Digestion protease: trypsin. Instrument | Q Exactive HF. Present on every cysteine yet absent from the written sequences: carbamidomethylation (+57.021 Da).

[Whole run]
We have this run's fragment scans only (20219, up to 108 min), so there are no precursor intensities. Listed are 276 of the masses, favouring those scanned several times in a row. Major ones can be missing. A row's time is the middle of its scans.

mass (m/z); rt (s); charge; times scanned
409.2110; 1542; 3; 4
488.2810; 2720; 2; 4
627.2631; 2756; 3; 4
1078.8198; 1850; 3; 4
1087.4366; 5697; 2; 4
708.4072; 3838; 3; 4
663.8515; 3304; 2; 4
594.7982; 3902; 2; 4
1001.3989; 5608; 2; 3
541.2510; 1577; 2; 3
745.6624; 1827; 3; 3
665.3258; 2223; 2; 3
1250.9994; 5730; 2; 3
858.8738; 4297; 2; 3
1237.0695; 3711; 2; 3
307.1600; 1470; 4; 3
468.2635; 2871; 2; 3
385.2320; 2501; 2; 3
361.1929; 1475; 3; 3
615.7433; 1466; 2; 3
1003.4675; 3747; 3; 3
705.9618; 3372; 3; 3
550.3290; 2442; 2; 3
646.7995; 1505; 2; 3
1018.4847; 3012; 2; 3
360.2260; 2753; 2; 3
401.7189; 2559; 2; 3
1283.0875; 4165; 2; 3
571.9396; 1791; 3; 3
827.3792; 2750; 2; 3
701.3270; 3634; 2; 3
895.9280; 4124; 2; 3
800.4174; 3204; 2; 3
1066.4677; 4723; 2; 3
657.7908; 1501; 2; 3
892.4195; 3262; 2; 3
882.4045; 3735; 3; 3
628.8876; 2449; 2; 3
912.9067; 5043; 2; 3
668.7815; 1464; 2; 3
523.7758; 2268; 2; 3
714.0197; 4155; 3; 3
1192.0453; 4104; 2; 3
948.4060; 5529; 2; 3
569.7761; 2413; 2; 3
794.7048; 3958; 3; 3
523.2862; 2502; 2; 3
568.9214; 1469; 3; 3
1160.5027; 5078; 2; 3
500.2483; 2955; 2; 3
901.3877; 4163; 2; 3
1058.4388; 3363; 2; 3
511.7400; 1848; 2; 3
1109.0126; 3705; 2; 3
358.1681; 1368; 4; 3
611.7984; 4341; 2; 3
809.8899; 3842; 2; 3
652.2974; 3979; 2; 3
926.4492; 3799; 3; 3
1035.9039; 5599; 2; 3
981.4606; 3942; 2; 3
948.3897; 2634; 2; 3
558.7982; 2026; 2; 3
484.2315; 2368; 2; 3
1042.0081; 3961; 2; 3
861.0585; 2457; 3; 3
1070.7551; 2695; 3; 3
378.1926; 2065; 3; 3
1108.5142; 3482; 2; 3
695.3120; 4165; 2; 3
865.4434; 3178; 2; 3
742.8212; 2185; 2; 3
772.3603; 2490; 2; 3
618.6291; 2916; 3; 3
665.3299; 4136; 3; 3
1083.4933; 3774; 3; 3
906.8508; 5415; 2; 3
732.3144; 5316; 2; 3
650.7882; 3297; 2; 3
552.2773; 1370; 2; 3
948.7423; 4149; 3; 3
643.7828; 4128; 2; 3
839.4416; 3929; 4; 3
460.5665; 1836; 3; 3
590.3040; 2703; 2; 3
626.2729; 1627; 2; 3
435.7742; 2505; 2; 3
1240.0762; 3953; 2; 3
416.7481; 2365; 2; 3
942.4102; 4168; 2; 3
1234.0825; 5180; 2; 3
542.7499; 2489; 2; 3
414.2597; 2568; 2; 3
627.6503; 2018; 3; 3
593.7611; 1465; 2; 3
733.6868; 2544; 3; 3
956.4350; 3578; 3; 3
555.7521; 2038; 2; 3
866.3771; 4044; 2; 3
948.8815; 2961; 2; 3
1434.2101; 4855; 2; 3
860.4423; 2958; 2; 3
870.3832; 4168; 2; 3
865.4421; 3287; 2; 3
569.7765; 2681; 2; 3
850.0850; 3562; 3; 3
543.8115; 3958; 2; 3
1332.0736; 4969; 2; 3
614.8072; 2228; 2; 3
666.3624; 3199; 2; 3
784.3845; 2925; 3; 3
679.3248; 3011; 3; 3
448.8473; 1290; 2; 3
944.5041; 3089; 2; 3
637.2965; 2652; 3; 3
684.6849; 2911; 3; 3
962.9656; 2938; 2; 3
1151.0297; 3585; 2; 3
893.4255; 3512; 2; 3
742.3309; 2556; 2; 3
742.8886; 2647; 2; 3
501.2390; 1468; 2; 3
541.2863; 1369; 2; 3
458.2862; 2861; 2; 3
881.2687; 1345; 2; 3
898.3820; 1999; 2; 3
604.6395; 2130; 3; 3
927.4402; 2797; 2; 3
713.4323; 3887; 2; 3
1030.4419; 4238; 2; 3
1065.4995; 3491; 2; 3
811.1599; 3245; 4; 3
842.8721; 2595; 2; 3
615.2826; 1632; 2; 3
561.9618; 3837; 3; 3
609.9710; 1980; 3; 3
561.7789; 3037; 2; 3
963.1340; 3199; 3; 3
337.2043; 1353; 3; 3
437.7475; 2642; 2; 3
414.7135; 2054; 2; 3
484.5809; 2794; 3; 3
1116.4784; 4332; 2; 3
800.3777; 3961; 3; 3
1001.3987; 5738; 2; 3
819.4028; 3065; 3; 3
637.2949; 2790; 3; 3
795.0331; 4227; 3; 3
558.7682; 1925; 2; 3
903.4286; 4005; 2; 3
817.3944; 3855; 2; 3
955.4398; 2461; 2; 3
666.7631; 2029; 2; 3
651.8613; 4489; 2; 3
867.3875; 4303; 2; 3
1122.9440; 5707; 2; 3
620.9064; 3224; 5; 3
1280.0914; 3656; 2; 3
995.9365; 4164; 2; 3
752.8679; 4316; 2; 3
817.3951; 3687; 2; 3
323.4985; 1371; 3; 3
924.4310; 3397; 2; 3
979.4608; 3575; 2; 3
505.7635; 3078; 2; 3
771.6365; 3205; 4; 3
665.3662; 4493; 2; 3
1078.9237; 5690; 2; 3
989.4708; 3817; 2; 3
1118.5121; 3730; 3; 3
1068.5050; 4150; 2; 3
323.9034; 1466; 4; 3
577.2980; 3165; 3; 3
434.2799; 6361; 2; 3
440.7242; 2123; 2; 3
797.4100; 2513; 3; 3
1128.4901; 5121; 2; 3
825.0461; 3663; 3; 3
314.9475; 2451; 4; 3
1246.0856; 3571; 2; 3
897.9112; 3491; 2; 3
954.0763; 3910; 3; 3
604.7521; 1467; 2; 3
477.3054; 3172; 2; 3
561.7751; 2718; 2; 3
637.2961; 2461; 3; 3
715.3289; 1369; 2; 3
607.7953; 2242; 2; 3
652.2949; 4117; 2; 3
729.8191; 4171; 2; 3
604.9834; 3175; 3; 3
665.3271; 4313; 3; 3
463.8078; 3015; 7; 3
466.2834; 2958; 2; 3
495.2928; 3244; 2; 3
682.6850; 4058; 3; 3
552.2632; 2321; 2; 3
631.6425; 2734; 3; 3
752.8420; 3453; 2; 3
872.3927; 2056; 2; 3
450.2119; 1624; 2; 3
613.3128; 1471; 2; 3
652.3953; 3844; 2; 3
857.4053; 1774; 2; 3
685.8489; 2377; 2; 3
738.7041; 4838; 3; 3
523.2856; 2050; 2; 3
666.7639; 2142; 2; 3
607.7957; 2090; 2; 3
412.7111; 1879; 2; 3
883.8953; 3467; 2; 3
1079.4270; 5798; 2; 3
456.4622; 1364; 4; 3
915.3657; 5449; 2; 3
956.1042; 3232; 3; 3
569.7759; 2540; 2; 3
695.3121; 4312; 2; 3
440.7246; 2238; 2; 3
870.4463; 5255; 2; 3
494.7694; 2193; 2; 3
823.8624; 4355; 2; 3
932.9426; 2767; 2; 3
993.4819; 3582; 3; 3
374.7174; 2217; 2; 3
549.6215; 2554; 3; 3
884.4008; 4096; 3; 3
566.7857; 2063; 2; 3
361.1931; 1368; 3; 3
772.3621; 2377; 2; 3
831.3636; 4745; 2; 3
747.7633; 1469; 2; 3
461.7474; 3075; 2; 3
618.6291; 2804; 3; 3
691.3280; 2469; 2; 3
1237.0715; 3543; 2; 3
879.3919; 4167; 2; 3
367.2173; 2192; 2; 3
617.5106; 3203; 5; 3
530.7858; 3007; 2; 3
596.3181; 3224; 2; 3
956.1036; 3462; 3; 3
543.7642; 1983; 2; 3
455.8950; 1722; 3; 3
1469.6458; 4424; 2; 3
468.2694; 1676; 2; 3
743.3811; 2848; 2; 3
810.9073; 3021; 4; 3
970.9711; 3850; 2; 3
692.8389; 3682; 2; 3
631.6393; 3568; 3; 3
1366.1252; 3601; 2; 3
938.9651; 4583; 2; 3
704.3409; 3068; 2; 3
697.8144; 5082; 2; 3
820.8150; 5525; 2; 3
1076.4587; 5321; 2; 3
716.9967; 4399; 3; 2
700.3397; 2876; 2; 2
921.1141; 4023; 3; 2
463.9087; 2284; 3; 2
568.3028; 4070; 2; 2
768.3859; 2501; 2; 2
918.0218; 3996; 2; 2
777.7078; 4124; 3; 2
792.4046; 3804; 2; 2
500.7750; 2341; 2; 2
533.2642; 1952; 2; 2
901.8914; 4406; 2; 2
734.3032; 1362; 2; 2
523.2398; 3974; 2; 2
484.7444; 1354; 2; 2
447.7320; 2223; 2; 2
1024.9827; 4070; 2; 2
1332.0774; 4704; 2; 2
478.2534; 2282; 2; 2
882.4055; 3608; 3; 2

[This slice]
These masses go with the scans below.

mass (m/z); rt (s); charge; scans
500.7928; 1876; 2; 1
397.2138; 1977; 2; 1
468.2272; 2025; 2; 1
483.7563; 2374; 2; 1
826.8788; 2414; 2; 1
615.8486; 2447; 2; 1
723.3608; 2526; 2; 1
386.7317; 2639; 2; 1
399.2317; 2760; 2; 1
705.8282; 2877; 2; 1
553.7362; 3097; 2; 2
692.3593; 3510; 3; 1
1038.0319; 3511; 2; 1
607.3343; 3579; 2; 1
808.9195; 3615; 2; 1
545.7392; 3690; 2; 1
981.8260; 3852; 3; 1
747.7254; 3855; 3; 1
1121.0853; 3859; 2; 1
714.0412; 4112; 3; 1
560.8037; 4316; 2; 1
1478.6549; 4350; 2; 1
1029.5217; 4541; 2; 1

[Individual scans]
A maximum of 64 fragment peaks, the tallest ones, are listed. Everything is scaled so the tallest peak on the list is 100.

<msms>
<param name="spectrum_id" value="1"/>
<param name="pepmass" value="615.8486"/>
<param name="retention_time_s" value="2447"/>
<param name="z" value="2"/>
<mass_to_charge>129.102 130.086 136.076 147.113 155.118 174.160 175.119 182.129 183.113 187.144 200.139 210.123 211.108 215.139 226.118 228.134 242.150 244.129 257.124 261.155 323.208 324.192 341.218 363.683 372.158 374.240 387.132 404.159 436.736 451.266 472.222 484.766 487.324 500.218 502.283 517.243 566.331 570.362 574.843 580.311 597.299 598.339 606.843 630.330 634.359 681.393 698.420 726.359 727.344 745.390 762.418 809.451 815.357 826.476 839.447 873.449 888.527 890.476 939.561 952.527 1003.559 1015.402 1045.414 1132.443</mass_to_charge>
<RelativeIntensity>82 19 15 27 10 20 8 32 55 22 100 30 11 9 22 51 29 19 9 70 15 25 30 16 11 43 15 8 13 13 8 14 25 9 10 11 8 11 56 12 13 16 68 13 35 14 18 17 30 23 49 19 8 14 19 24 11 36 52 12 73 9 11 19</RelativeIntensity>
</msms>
Peak labels:
y1 147.11
y2 261.16
y3 374.24
y4 487.32
y5 634.36
y6 762.42
y7 890.48
y8 1003.56
y8^2 502.28
b2 228.13
b3 341.22
y1-18 129.10
y1-17 130.09
y2-17 244.13
y5-64 570.36
y6-64 698.42
y6-17 745.39
y7-64 826.48
y7-17 873.45
y8-64 939.56
b2-18 210.12
b2-17 211.11
b3-18 323.21
b3-17 324.19
b4-18 451.27
b5-17 580.31
b6-18 726.36
b6-17 727.34
b7-18 839.45
b8-18 952.53
a2 200.14
precursor-18^2 606.84
int(LQ) 242.15
int(QQ) 257.12
int(QQM[+15.9949]) 404.16
int(LQQM[+15.9949]) 517.24
Peptide candidates:
1) QVLQQM[+15.9949]ILNK 99%

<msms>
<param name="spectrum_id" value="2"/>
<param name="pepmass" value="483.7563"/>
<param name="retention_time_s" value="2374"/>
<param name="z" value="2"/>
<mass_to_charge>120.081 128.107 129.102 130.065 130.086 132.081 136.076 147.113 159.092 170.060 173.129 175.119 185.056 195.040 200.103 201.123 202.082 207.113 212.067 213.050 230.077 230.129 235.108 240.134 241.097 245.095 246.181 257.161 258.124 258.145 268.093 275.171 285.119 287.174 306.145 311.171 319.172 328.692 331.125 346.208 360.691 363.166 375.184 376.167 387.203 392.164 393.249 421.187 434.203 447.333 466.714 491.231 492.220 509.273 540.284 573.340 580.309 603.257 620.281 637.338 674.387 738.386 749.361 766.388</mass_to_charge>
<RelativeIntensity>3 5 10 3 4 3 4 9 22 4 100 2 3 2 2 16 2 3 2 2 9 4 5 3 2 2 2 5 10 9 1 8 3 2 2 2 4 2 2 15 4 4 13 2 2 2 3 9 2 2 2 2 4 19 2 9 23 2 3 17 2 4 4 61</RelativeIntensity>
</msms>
Peak labels:
y1 147.11
y2 275.17
y3 346.21
y4 509.27
y5 580.31
y6 766.39
b2 201.12
b3 387.20
y1-18 129.10
y1-17 130.09
y2-18 257.16
y2-17 258.15
y6-17 749.36
y6-17^2 375.18
a2 173.13
int(AQ) 200.10
int(AY-28) 207.11
int(WA-28) 230.13
int(AY) 235.11
int(WA) 258.12
int(AYA) 306.15
int(YAQ) 363.17
int(WAY) 421.19
int(AYAQ) 434.20
int(WAYA) 492.22
Y immonium 136.08
W immonium 159.09
Peptide candidates:
1) TVWAYAQK 99%

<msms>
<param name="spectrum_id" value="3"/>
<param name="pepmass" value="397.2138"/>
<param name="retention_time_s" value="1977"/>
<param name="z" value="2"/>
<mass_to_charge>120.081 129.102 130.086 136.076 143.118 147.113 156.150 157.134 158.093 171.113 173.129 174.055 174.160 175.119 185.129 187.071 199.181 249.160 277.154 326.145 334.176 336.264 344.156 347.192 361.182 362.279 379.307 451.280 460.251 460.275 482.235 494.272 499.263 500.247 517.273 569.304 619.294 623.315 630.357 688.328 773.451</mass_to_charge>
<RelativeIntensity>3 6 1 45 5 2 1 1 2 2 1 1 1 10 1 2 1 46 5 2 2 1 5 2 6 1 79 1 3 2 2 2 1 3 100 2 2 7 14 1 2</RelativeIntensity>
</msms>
Peak labels:
y1 175.12
y3 361.18
y4 460.25
y5 517.27
y6 630.36
b2 277.15
b3 334.18
y1-17 158.09
y3-17 344.16
y5-18 499.26
y5-17 500.25
a2 249.16
int(IG-28) 143.12
int(IG) 171.11
int(GE) 187.07
Y immonium 136.08
Peptide candidates:
1) YIGVGER 99%

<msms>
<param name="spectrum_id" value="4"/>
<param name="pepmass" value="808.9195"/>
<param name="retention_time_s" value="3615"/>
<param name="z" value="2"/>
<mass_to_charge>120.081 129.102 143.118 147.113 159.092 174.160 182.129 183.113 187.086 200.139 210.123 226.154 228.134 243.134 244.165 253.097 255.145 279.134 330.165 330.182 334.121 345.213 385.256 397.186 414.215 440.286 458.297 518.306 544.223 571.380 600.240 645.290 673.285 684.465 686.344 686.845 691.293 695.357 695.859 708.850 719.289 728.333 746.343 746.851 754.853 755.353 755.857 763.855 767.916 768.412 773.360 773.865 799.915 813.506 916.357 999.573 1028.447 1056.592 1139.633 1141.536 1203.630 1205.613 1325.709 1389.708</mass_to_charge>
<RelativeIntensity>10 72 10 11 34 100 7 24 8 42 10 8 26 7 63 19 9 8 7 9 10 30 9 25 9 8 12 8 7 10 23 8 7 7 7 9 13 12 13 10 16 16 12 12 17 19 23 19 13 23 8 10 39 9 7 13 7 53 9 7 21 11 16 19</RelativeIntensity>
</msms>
Peak labels:
y1 147.11
y2 244.17
y3 345.21
y4 458.30
y5 571.38
y6 684.47
y7 813.51
y9 999.57
y10 1056.59
y11 1203.63
y12 1389.71
y12^2 695.36
b2 228.13
b3 414.22
y1-18 129.10
y2-18 226.15
y4-18 440.29
y11-64 1139.63
y12-64 1325.71
y12-17^2 686.85
b2-18 210.12
b3-17 397.19
b4-17 544.22
b8-17 916.36
b9-18 1028.45
b10-18 1141.54
a2 200.14
precursor-18^2 799.92
int(EL) 243.13
int(WM[+15.9949]) 334.12
W immonium 159.09
y12^2 isotope 695.86
Peptide candidates:
1) QVWM[+15.9949]GGEELILTPK 99%

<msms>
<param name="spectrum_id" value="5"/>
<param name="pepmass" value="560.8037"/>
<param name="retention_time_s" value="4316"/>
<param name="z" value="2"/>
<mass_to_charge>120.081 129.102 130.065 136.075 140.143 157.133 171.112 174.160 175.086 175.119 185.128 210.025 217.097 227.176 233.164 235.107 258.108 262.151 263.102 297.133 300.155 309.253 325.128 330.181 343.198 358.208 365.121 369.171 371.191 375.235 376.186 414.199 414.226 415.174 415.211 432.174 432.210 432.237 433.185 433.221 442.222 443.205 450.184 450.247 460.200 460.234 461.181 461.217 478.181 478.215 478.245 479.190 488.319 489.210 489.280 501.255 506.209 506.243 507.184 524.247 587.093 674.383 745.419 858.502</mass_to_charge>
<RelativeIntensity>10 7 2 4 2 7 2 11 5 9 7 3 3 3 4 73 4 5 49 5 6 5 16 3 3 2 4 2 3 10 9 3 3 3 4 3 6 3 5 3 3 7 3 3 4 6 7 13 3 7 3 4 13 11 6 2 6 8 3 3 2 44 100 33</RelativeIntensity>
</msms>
Peak labels:
y1 175.12
y2 262.15
y3 375.24
y4 488.32
y6 674.38
y7 745.42
y8 858.50
b2 263.10
b3 376.19
y3-17 358.21
a2 235.11
int(IA-28) 157.13
int(IA) 185.13
int(IL) 227.18
int(ADA) 258.11
int(IAD) 300.16
int(IADA) 371.19
F immonium 120.08
Peptide candidates:
1) DFIADAILSR 99%

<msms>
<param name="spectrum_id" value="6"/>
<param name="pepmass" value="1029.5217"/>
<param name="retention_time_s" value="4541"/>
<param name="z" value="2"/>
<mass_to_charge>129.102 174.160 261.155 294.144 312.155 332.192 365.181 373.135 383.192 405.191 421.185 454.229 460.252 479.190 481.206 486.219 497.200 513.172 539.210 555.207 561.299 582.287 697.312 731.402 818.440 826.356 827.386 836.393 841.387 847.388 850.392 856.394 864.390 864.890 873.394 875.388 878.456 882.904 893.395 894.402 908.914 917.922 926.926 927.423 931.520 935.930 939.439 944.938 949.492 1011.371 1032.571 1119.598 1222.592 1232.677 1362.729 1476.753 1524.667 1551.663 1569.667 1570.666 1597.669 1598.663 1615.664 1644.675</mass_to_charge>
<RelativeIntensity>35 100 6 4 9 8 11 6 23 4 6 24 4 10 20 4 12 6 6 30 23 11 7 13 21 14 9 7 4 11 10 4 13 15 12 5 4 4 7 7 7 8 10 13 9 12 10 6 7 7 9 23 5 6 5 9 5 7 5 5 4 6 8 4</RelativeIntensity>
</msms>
Peak labels:
y2 261.16
y3 332.19
y4 460.25
y5 561.30
y7 731.40
y8 818.44
y9 931.52
y10 1032.57
y11 1119.60
y12 1232.68
y14 1476.75
b3 312.16
b4 383.19
b5 454.23
b6 582.29
b7 697.31
b8 826.36
b9 939.44
y1-18 129.10
b3-18 294.14
b4-18 365.18
b12-18 1222.59
int(QDE) 373.14
int(QDEL) 486.22
Peptide candidates:
1) [-17.0265]-QVTAAQDELSTLSGITQANK 99%

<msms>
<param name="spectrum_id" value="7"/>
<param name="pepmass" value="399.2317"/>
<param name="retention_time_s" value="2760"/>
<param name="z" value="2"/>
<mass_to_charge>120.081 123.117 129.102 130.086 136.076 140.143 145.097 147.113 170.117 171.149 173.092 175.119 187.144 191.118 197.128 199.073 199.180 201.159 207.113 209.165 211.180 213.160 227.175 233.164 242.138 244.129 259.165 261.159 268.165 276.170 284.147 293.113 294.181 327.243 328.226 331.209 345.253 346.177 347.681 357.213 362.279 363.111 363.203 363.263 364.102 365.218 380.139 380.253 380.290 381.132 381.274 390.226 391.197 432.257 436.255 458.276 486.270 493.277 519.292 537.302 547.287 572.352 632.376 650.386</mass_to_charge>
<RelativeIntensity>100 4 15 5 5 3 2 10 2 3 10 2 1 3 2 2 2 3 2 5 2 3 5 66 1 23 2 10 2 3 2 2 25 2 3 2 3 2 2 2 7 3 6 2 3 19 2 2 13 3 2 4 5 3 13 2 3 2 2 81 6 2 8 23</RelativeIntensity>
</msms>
Peak labels:
y1 147.11
y2 294.18
y3 365.22
y4 436.26
y5 537.30
y6 650.39
b2 261.16
y1-18 129.10
y1-17 130.09
y2-18 276.17
y5-18 519.29
y6-18 632.38
b5-18 486.27
a2 233.16
precursor-18^2 390.23
int(TA-28) 145.10
int(TA) 173.09
int(TAA) 244.13
int(LTAA) 357.21
int(TAAF) 391.20
F immonium 120.08
Peptide candidates:
1) FLTAAFK 99%

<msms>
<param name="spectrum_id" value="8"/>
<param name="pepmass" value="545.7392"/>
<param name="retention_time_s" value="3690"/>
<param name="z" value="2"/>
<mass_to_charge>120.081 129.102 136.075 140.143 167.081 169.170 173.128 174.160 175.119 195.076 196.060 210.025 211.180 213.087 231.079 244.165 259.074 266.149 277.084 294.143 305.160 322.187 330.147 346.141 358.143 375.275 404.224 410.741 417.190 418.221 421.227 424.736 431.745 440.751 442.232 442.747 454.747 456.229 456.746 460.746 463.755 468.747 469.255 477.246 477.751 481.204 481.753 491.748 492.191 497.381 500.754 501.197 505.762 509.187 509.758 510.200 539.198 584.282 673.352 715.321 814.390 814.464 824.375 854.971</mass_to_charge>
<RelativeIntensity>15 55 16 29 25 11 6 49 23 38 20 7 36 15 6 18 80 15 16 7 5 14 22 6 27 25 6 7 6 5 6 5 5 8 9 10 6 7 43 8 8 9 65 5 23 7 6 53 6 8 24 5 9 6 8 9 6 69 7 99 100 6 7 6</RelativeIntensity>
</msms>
Peak labels:
y1 175.12
y2 322.19
y3 469.26
y4 584.28
y5 715.32
y6 814.39
b2 277.08
y2-17 305.16
b2-64 213.09
b2-18 259.07
b3-18 358.14
int(VMD) 346.14
F immonium 120.08
Peptide candidates:
1) EM[+15.9949]VMDFFR 99%

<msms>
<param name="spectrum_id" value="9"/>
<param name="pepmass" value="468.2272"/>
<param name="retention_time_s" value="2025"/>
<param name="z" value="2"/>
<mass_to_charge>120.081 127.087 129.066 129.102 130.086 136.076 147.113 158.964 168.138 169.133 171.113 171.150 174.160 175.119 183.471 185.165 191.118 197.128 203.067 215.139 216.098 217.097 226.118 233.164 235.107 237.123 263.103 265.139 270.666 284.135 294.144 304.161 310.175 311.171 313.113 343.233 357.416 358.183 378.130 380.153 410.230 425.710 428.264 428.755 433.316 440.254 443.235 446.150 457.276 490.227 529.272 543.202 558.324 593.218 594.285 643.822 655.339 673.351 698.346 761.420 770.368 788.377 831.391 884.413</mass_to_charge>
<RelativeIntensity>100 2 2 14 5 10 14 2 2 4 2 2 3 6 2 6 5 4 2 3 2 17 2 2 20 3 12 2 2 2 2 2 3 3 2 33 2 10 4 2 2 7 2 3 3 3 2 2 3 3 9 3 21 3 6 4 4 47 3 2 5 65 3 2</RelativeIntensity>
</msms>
Peak labels:
y1 147.11
y3 343.23
y4 457.28
y5 558.32
y6 673.35
y7 788.38
b2 263.10
b3 378.13
b5 593.22
y1-18 129.10
y1-17 130.09
y4-17 440.25
y6-18 655.34
y7-18 770.37
a2 235.11
int(PV-28) 169.13
int(PV) 197.13
int(TN) 216.10
int(NPV) 311.17
int(DDTN) 446.15
F immonium 120.08
Peptide candidates:
1) FDDTNPVK 99%

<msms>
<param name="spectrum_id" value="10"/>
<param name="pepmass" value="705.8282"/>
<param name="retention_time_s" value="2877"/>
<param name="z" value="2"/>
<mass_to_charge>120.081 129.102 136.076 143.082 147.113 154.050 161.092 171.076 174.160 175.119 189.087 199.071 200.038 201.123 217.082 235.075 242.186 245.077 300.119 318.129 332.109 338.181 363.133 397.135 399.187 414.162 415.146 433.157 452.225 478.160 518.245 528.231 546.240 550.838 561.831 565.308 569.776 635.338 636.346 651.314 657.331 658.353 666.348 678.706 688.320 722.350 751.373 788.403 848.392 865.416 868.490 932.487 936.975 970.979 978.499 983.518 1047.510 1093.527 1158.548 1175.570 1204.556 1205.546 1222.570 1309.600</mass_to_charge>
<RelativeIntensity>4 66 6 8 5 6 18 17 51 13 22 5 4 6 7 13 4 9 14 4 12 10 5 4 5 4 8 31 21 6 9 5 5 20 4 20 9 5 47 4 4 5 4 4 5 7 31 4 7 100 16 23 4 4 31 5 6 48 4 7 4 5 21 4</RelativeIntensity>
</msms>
Peak labels:
y1 175.12
y2 338.18
y3 452.23
y4 565.31
y5 636.35
y6 751.37
y7 865.42
y8 978.50
y9 1093.53
y10 1222.57
y11 1309.60
b2 189.09
b3 318.13
b4 433.16
b5 546.24
y7-17 848.39
y10-18 1204.56
y10-17 1205.55
b2-18 171.08
b3-18 300.12
b4-18 415.15
b5-18 528.23
a2 161.09
a5 518.25
int(SE-18) 199.07
int(SE) 217.08
int(ED) 245.08
int(SED) 332.11
Y immonium 136.08
Peptide candidates:
1) TSEDINDALNYR 99%
Probably mixed in: SM[+15.9949]QDPIADM[+15.9949]LTR, 2+, precursor 705.32. Ions: b2 235.08, b3 363.13, b4 478.16, y5 651.31, y6 722.35, y8 932.49, y9 1047.51, y10 1175.57

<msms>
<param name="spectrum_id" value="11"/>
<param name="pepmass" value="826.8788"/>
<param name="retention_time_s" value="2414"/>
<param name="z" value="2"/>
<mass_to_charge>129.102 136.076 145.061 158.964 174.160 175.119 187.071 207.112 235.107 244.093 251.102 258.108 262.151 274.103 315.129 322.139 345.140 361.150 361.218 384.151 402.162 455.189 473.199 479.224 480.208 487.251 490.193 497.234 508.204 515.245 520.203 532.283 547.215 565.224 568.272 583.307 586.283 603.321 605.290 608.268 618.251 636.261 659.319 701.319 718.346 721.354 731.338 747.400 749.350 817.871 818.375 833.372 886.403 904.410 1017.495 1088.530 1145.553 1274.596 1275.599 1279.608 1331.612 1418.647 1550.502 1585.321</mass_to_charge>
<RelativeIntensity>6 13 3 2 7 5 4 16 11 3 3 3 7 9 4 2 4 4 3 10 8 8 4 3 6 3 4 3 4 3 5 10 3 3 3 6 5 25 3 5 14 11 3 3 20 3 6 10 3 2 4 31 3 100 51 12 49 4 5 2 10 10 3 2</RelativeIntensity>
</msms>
Peak labels:
y1 175.12
y2 262.15
y3 361.22
y5 532.28
y6 603.32
y7 718.35
y8 833.37
y9 904.41
y10 1017.50
y11 1088.53
y12 1145.55
y13 1274.60
y14 1331.61
y15 1418.65
b2 235.11
b3 322.14
b5 508.20
b6 565.22
b7 636.26
b8 749.35
y7-17 701.32
y9-18 886.40
b4-18 361.15
b5-18 490.19
b6-18 547.22
b7-18 618.25
b8-18 731.34
a2 207.11
a5 480.21
a7 608.27
a8 721.35
precursor-18^2 817.87
int(SG) 145.06
int(GE) 187.07
int(GEG) 244.09
int(YS) 251.10
int(EGA) 258.11
int(SGE) 274.10
int(GEGA) 315.13
Y immonium 136.08
precursor-18^2 isotope 818.38
y13 isotope 1275.60
Peptide candidates:
1) AYSGEGAIADDAGNVSR 99%

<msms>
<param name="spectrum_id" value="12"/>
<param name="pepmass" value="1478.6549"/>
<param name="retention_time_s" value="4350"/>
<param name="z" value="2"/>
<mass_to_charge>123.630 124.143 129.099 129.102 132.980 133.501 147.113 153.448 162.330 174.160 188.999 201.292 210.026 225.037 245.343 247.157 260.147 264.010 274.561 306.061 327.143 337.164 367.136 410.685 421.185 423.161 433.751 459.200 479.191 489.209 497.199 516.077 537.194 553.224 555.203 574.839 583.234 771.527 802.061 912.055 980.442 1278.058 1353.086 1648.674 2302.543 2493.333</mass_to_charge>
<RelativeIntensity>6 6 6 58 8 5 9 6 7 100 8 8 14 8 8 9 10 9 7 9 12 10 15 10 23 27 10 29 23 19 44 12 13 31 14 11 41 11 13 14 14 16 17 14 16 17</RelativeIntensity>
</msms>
Peak labels: none
Peptide candidates: no peptide assigned

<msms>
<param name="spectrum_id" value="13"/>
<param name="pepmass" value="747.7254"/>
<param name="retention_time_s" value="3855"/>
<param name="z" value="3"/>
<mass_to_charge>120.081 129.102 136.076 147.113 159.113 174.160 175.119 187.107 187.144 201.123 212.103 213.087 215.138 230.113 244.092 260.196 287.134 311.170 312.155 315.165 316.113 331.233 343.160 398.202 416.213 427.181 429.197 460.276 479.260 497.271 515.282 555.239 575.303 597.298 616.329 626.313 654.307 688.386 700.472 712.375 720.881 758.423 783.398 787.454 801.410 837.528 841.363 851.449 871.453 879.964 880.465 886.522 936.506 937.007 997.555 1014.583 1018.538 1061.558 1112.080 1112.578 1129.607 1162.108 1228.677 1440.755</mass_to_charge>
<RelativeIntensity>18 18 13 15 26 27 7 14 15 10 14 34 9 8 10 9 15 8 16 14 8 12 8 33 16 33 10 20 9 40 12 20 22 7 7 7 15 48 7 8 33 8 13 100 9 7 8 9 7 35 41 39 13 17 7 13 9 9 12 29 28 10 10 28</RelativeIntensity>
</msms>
Peak labels:
y1 147.11
y2 260.20
y3 331.23
y4 460.28
y5 575.30
y6 688.39
y7 787.45
y8 886.52
y9 1014.58
y10 1129.61
y11 1228.68
y13 1440.76
y13^2 720.88
b2 187.11
b3 315.17
b4 416.21
b5 515.28
b6 616.33
b8 801.41
y1-18 129.10
y9-17 997.56
b4-18 398.20
b5-18 497.27
b8-18 783.40
a2 159.11
int(TV) 201.12
int(QT-18) 212.10
int(PD) 213.09
int(QT) 230.11
int(DQ) 244.09
int(TGQ) 287.13
int(PDV) 312.16
int(DEA) 316.11
int(VDQ) 343.16
int(PDVD) 427.18
int(LDEA) 429.20
int(PDVDQ) 555.24
int(PDVDQV) 654.31
Peptide candidates:
1) SVQTVTGQPDVDQVVLDEAIK 99%

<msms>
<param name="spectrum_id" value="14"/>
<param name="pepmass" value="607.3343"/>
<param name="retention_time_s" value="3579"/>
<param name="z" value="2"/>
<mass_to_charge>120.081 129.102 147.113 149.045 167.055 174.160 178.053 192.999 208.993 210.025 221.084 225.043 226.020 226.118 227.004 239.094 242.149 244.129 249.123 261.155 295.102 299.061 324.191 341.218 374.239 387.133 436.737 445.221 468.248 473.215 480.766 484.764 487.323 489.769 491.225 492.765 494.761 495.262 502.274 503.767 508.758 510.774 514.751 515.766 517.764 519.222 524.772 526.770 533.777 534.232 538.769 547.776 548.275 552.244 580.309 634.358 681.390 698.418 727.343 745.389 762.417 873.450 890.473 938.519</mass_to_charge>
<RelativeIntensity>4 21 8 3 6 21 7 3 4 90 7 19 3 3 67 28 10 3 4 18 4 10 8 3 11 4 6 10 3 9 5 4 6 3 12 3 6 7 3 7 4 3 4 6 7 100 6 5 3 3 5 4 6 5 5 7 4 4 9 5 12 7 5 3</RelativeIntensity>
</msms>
Relative to scan 1, this peptide measures about 17.03 Da lighter. Recurring here: that scan's y1, y2, y3, y4, y5, y6 and y7. Moved by the same mass: that scan's b3 to 324.19.
Peak labels:
y1 147.11
y2 261.16
y3 374.24
y4 487.32
y5 634.36
y6 762.42
y7 890.47
b3 324.19
b5 580.31
b6 727.34
y1-18 129.10
y2-17 244.13
y6-64 698.42
y6-17 745.39
y7-17 873.45
Peptide candidates:
1) [-17.0265]-QVLQQM[+15.9949]ILNK 99%

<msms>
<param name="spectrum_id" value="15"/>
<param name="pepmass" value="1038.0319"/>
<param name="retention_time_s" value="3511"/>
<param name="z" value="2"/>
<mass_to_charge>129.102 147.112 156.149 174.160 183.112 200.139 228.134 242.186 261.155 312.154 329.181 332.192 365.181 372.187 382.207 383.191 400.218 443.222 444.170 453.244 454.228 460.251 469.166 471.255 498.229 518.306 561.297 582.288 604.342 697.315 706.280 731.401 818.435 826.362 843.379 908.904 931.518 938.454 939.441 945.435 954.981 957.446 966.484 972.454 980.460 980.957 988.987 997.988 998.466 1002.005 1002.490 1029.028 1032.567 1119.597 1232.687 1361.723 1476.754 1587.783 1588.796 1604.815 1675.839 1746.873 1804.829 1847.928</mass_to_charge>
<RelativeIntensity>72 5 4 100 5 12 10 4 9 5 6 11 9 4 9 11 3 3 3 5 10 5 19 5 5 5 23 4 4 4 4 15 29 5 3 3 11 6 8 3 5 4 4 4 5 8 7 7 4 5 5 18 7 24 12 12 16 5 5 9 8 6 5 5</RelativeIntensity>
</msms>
Compared with scan 6, this peptide measures about 17.02 Da heavier. Shared peaks include scan 6's y5, y7, y8, y9, y10, y11, y12 and y14. Moved by the same mass: that scan's b3 to 329.18, b4 to 400.22, b5 to 471.26, b8 to 843.38.
Peak labels:
y1 147.11
y2 261.16
y3 332.19
y4 460.25
y5 561.30
y7 731.40
y8 818.44
y9 931.52
y10 1032.57
y11 1119.60
y12 1232.69
y13 1361.72
y14 1476.75
y15 1604.82
y16 1675.84
y17 1746.87
y18 1847.93
b2 228.13
b3 329.18
b4 400.22
b5 471.26
b8 843.38
y1-18 129.10
y4-17 443.22
y15-17 1587.78
b3-17 312.15
b4-18 382.21
b4-17 383.19
b5-18 453.24
b5-17 454.23
b6-17 582.29
b7-17 697.32
b8-17 826.36
b9-18 938.45
b9-17 939.44
a2 200.14
precursor-18^2 1029.03
int(TAAQ) 372.19
int(AQDE) 444.17
y15-17 isotope 1588.80
Peptide candidates:
1) QVTAAQDELSTLSGITQANK 99%

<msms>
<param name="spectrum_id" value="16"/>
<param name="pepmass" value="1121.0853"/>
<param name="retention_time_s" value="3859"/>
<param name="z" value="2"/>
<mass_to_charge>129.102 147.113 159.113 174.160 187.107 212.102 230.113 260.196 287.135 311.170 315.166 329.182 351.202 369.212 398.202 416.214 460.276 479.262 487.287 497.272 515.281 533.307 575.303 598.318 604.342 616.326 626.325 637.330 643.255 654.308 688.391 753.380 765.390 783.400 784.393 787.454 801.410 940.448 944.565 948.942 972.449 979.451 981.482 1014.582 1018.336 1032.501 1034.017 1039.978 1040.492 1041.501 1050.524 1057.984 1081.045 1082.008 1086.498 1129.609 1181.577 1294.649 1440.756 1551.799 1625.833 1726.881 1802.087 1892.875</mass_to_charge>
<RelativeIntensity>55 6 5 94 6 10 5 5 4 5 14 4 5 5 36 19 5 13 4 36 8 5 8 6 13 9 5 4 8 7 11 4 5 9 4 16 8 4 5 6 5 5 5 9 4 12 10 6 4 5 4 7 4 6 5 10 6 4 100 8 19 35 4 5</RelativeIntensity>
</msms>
Same neutral mass as scan 13, in a different charge state and at about the same time. Recurring here: that scan's y2, y4, y5, y6, y7, y9, y10 and y13.
Peak labels:
y1 147.11
y2 260.20
y4 460.28
y5 575.30
y6 688.39
y7 787.45
y9 1014.58
y10 1129.61
y13 1440.76
y15 1625.83
y16 1726.88
b2 187.11
b3 315.17
b4 416.21
b5 515.28
b6 616.33
b8 801.41
y1-18 129.10
y14-17 1551.80
b4-18 398.20
b5-18 497.27
b6-18 598.32
b8-18 783.40
a2 159.11
a5 487.29
int(QT-18) 212.10
int(QT) 230.11
int(TGQ) 287.14
int(VQT-18) 311.17
int(VQT) 329.18
int(PDVDQV) 654.31
Peptide candidates:
1) SVQTVTGQPDVDQVVLDEAIK 99%

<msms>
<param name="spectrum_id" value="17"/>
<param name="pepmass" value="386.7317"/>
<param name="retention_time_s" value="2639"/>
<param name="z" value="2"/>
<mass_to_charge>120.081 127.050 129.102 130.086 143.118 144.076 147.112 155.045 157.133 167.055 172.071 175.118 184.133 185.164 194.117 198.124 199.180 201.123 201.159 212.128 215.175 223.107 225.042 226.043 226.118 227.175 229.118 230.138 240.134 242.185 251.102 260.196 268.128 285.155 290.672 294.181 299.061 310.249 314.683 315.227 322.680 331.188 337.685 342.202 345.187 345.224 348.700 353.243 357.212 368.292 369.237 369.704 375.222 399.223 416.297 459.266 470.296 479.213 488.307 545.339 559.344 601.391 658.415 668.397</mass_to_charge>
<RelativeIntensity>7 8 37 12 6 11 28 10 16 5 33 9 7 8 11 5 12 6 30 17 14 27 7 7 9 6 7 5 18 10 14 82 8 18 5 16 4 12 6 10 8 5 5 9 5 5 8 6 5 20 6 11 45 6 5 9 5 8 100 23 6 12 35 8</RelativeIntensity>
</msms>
Peak labels:
y1 147.11
y2 260.20
y3 375.22
y4 488.31
y5 601.39
y6 658.42
b2 172.07
b3 285.16
y1-18 129.10
y1-17 130.09
y2-18 242.19
y3-18 357.21
y4-18 470.30
b2-17 155.05
b3-17 268.13
a2 144.08
int(II-28) 199.18
int(ID-28) 201.12
int(II) 227.18
int(ID) 229.12
int(IID) 342.20
int(GIID) 399.22
Peptide candidates:
1) NGIIDLK 99%

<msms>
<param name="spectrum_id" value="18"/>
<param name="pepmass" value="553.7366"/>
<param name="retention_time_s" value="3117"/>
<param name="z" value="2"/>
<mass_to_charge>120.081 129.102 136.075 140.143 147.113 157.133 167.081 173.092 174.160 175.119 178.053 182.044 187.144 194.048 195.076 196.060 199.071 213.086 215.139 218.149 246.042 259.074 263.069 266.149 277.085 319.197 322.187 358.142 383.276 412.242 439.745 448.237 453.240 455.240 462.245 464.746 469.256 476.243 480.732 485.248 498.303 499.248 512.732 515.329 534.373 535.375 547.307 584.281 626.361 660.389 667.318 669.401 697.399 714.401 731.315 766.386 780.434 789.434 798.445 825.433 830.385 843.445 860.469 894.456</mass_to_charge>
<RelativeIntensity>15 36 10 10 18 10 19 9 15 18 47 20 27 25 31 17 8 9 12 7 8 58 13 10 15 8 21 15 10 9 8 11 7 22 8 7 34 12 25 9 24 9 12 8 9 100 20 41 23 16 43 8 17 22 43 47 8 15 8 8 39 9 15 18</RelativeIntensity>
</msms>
Relative to scan 8, this peptide measures about 15.99 Da heavier. The peaks in common include scan 8's b2, y1, y2, y3 and y4. Moved by the same mass: scan 8's y5 to 731.32, y6 to 830.39.
Peak labels:
y1 175.12
y2 322.19
y3 469.26
y4 584.28
y5 731.32
y6 830.39
b2 277.09
y5-64 667.32
y6-64 766.39
b2-64 213.09
b2-18 259.07
b3-18 358.14
F immonium 120.08
Peptide candidates:
1) EM[+15.9949]VM[+15.9949]DFFR 99%

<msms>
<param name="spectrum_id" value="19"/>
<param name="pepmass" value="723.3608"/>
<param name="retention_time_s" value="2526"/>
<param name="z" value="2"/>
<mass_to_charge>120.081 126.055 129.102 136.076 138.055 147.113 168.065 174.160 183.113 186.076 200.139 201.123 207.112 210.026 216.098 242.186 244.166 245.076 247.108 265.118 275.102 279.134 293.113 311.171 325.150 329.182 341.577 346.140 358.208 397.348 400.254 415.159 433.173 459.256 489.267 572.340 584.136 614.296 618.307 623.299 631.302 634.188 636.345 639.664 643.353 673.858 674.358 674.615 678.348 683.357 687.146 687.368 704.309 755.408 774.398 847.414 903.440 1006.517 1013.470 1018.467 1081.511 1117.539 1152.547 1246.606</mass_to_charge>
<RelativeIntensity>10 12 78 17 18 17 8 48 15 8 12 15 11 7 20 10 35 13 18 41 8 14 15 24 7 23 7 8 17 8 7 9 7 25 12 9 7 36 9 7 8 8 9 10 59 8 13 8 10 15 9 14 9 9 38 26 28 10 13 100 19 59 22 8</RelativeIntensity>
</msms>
Peak labels:
y1 147.11
y2 244.17
y3 358.21
y4 459.26
y5 572.34
y6 687.37
y7 774.40
y8 903.44
y9 1018.47
y10 1117.54
y11^2 623.30
b2 201.12
b3 329.18
y1-18 129.10
y11-18^2 614.30
b2-18 183.11
b3-18 311.17
Peptide candidates:
1) LSQVDESDLTNPK 99%
Probably mixed in: EYASFTQEQVDK, 2+, precursor 722.83. Ions: b2 293.11, y4 489.27, y5 618.31, y7 847.41, y9 1081.51, y10 1152.55

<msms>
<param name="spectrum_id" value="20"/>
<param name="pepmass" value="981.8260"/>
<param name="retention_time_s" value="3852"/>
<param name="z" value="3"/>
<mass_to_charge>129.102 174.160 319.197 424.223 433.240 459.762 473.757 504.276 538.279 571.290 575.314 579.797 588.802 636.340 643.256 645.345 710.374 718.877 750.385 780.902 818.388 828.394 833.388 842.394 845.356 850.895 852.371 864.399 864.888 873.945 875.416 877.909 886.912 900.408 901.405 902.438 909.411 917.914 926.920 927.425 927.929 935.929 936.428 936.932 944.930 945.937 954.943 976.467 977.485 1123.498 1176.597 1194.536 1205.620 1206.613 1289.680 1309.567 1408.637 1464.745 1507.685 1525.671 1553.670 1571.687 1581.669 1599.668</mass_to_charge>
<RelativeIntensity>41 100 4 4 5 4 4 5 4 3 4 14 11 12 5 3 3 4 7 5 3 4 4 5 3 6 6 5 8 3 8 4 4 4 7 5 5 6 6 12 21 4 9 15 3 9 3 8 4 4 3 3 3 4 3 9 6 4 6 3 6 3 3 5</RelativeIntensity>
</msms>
Peak labels:
y3 319.20
y4 433.24
y5 504.28
y6 575.31
y8 818.39
y9 875.42
y10 976.47
y11 1123.50
y12 1194.54
y13 1309.57
y14 1408.64
y15 1507.69
b6 636.34
b7 750.39
b8^2 424.22
b9^2 473.76
b10^2 538.28
b11 1176.60
b11^2 588.80
b12 1289.68
b12^2 645.35
b13^2 718.88
y1-18 129.10
b11-18^2 579.80
Peptide candidates:
1) QVHASINPVETLFVVDAM[+15.9949]TGQDAANTAK 98%

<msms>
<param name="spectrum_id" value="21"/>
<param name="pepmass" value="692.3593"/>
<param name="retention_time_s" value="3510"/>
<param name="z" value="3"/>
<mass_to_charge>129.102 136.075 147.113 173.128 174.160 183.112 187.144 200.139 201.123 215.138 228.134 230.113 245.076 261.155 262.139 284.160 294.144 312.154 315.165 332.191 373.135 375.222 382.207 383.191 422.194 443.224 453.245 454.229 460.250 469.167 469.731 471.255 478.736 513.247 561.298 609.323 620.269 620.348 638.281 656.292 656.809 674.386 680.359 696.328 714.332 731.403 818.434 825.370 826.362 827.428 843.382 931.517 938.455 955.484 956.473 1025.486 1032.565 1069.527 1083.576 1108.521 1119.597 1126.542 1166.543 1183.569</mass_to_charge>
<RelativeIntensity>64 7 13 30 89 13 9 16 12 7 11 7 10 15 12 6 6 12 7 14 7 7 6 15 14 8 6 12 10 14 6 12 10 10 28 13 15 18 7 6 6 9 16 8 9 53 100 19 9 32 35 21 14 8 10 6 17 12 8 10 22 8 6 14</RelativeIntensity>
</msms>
Same neutral mass as scan 15, at another charge and at about the same time. Recurring here: that scan's y3, y4, y5, y7, y8, y9, y10 and y11.
Peak labels:
y1 147.11
y2 261.16
y3 332.19
y4 460.25
y5 561.30
y6 674.39
y7 731.40
y8 818.43
y9 931.52
y10 1032.57
y11 1119.60
b2 228.13
b5 471.26
b8 843.38
b9 956.47
y1-18 129.10
y3-17 315.17
y4-17 443.22
b3-17 312.15
b4-18 382.21
b4-17 383.19
b5-18 453.25
b5-17 454.23
b7-18 696.33
b8-18 825.37
b8-17 826.36
b9-18 938.46
b10-18 1025.49
b11-18 1126.54
a2 200.14
int(TL-28) 187.14
int(TL) 215.14
int(TQ) 230.11
int(DE) 245.08
int(QDE) 373.14
Peptide candidates:
1) QVTAAQDELSTLSGITQANK 99%
Probably mixed in: SLNNQFASFIDK, 2+, precursor 692.35. Ions: b2 201.12, y2 262.14, y3 375.22, y5 609.32, y6 680.36, y7 827.43, y8 955.48, y9 1069.53, y10 1183.57

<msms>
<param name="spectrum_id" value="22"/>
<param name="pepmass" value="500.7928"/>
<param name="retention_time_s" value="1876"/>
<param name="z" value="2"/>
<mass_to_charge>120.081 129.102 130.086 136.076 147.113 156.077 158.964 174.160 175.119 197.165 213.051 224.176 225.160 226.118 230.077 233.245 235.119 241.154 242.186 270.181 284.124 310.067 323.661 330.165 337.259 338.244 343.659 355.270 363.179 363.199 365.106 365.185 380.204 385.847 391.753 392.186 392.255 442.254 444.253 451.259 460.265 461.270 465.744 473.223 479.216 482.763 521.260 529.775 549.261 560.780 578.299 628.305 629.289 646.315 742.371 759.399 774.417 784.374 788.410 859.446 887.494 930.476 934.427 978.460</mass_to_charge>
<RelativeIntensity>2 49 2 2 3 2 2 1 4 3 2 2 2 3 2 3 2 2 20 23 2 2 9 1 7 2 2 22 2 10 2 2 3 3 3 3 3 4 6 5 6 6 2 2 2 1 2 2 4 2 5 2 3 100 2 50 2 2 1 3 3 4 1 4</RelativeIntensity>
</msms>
Peak labels:
y1 175.12
y3 363.20
y5 549.26
y6 646.32
y6^2 323.66
y7 759.40
y7^2 380.20
y8 887.49
y8^2 444.25
b2 242.19
b3 355.27
y6-18 628.31
y6-17 629.29
y7-17 742.37
b2-18 224.18
b2-17 225.16
b3-18 337.26
b3-17 338.24
int(PAD) 284.12
Peptide candidates:
1) IKLPADSTR 99%

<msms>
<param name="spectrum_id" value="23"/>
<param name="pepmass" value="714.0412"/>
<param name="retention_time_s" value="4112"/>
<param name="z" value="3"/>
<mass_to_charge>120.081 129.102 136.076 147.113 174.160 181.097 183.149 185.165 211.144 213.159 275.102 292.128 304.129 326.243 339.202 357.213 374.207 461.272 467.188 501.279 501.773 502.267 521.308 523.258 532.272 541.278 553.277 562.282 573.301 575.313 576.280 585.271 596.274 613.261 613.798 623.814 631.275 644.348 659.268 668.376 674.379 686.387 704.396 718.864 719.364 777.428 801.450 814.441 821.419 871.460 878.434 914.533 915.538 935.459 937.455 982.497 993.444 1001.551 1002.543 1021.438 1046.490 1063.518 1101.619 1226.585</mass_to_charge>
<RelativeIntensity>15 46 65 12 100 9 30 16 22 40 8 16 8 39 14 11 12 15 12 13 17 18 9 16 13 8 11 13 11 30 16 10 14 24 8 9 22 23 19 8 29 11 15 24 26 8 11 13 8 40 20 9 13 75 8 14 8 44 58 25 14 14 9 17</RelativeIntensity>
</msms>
Peak labels:
y1 147.11
y4 461.27
y5 575.31
y6 674.38
y7 821.42
y8 878.43
y9 935.46
y10 1063.52
y11 1226.59
y11^2 613.80
y13^2 718.86
b4 357.21
b7 704.40
b8 801.45
b9 914.53
y8-64 814.44
y9-64 871.46
y10-17 1046.49
y10-18^2 523.26
b4-18 339.20
b6-18 573.30
b7-18 686.39
a2 129.10
int(PIY) 374.21
int(PIYQ) 502.27
F immonium 120.08
Y immonium 136.08
y13^2 isotope 719.36
Peptide candidates:
1) VGLSFSLPIYQGGM[+15.9949]VNSQVK 98%

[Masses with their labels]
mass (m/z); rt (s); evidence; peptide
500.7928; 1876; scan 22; IKLPADSTR
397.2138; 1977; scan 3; YIGVGER
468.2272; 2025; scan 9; FDDTNPVK
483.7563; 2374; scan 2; TVWAYAQK
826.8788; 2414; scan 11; AYSGEGAIADDAGNVSR
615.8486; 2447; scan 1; QVLQQM[+15.9949]ILNK
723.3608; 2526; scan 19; LSQVDESDLTNPK
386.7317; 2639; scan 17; NGIIDLK
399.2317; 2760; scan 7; FLTAAFK
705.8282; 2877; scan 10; TSEDINDALNYR
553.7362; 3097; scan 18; EM[+15.9949]VM[+15.9949]DFFR
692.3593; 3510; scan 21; QVTAAQDELSTLSGITQANK
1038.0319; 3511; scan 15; QVTAAQDELSTLSGITQANK
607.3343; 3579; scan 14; [-17.0265]-QVLQQM[+15.9949]ILNK
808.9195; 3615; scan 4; QVWM[+15.9949]GGEELILTPK
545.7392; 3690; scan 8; EM[+15.9949]VMDFFR
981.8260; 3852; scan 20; QVHASINPVETLFVVDAM[+15.9949]TGQDAANTAK
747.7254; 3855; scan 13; SVQTVTGQPDVDQVVLDEAIK
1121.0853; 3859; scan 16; SVQTVTGQPDVDQVVLDEAIK
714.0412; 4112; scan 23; VGLSFSLPIYQGGM[+15.9949]VNSQVK
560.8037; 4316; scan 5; DFIADAILSR
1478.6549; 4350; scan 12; unknown
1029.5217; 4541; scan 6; [-17.0265]-QVTAAQDELSTLSGITQANK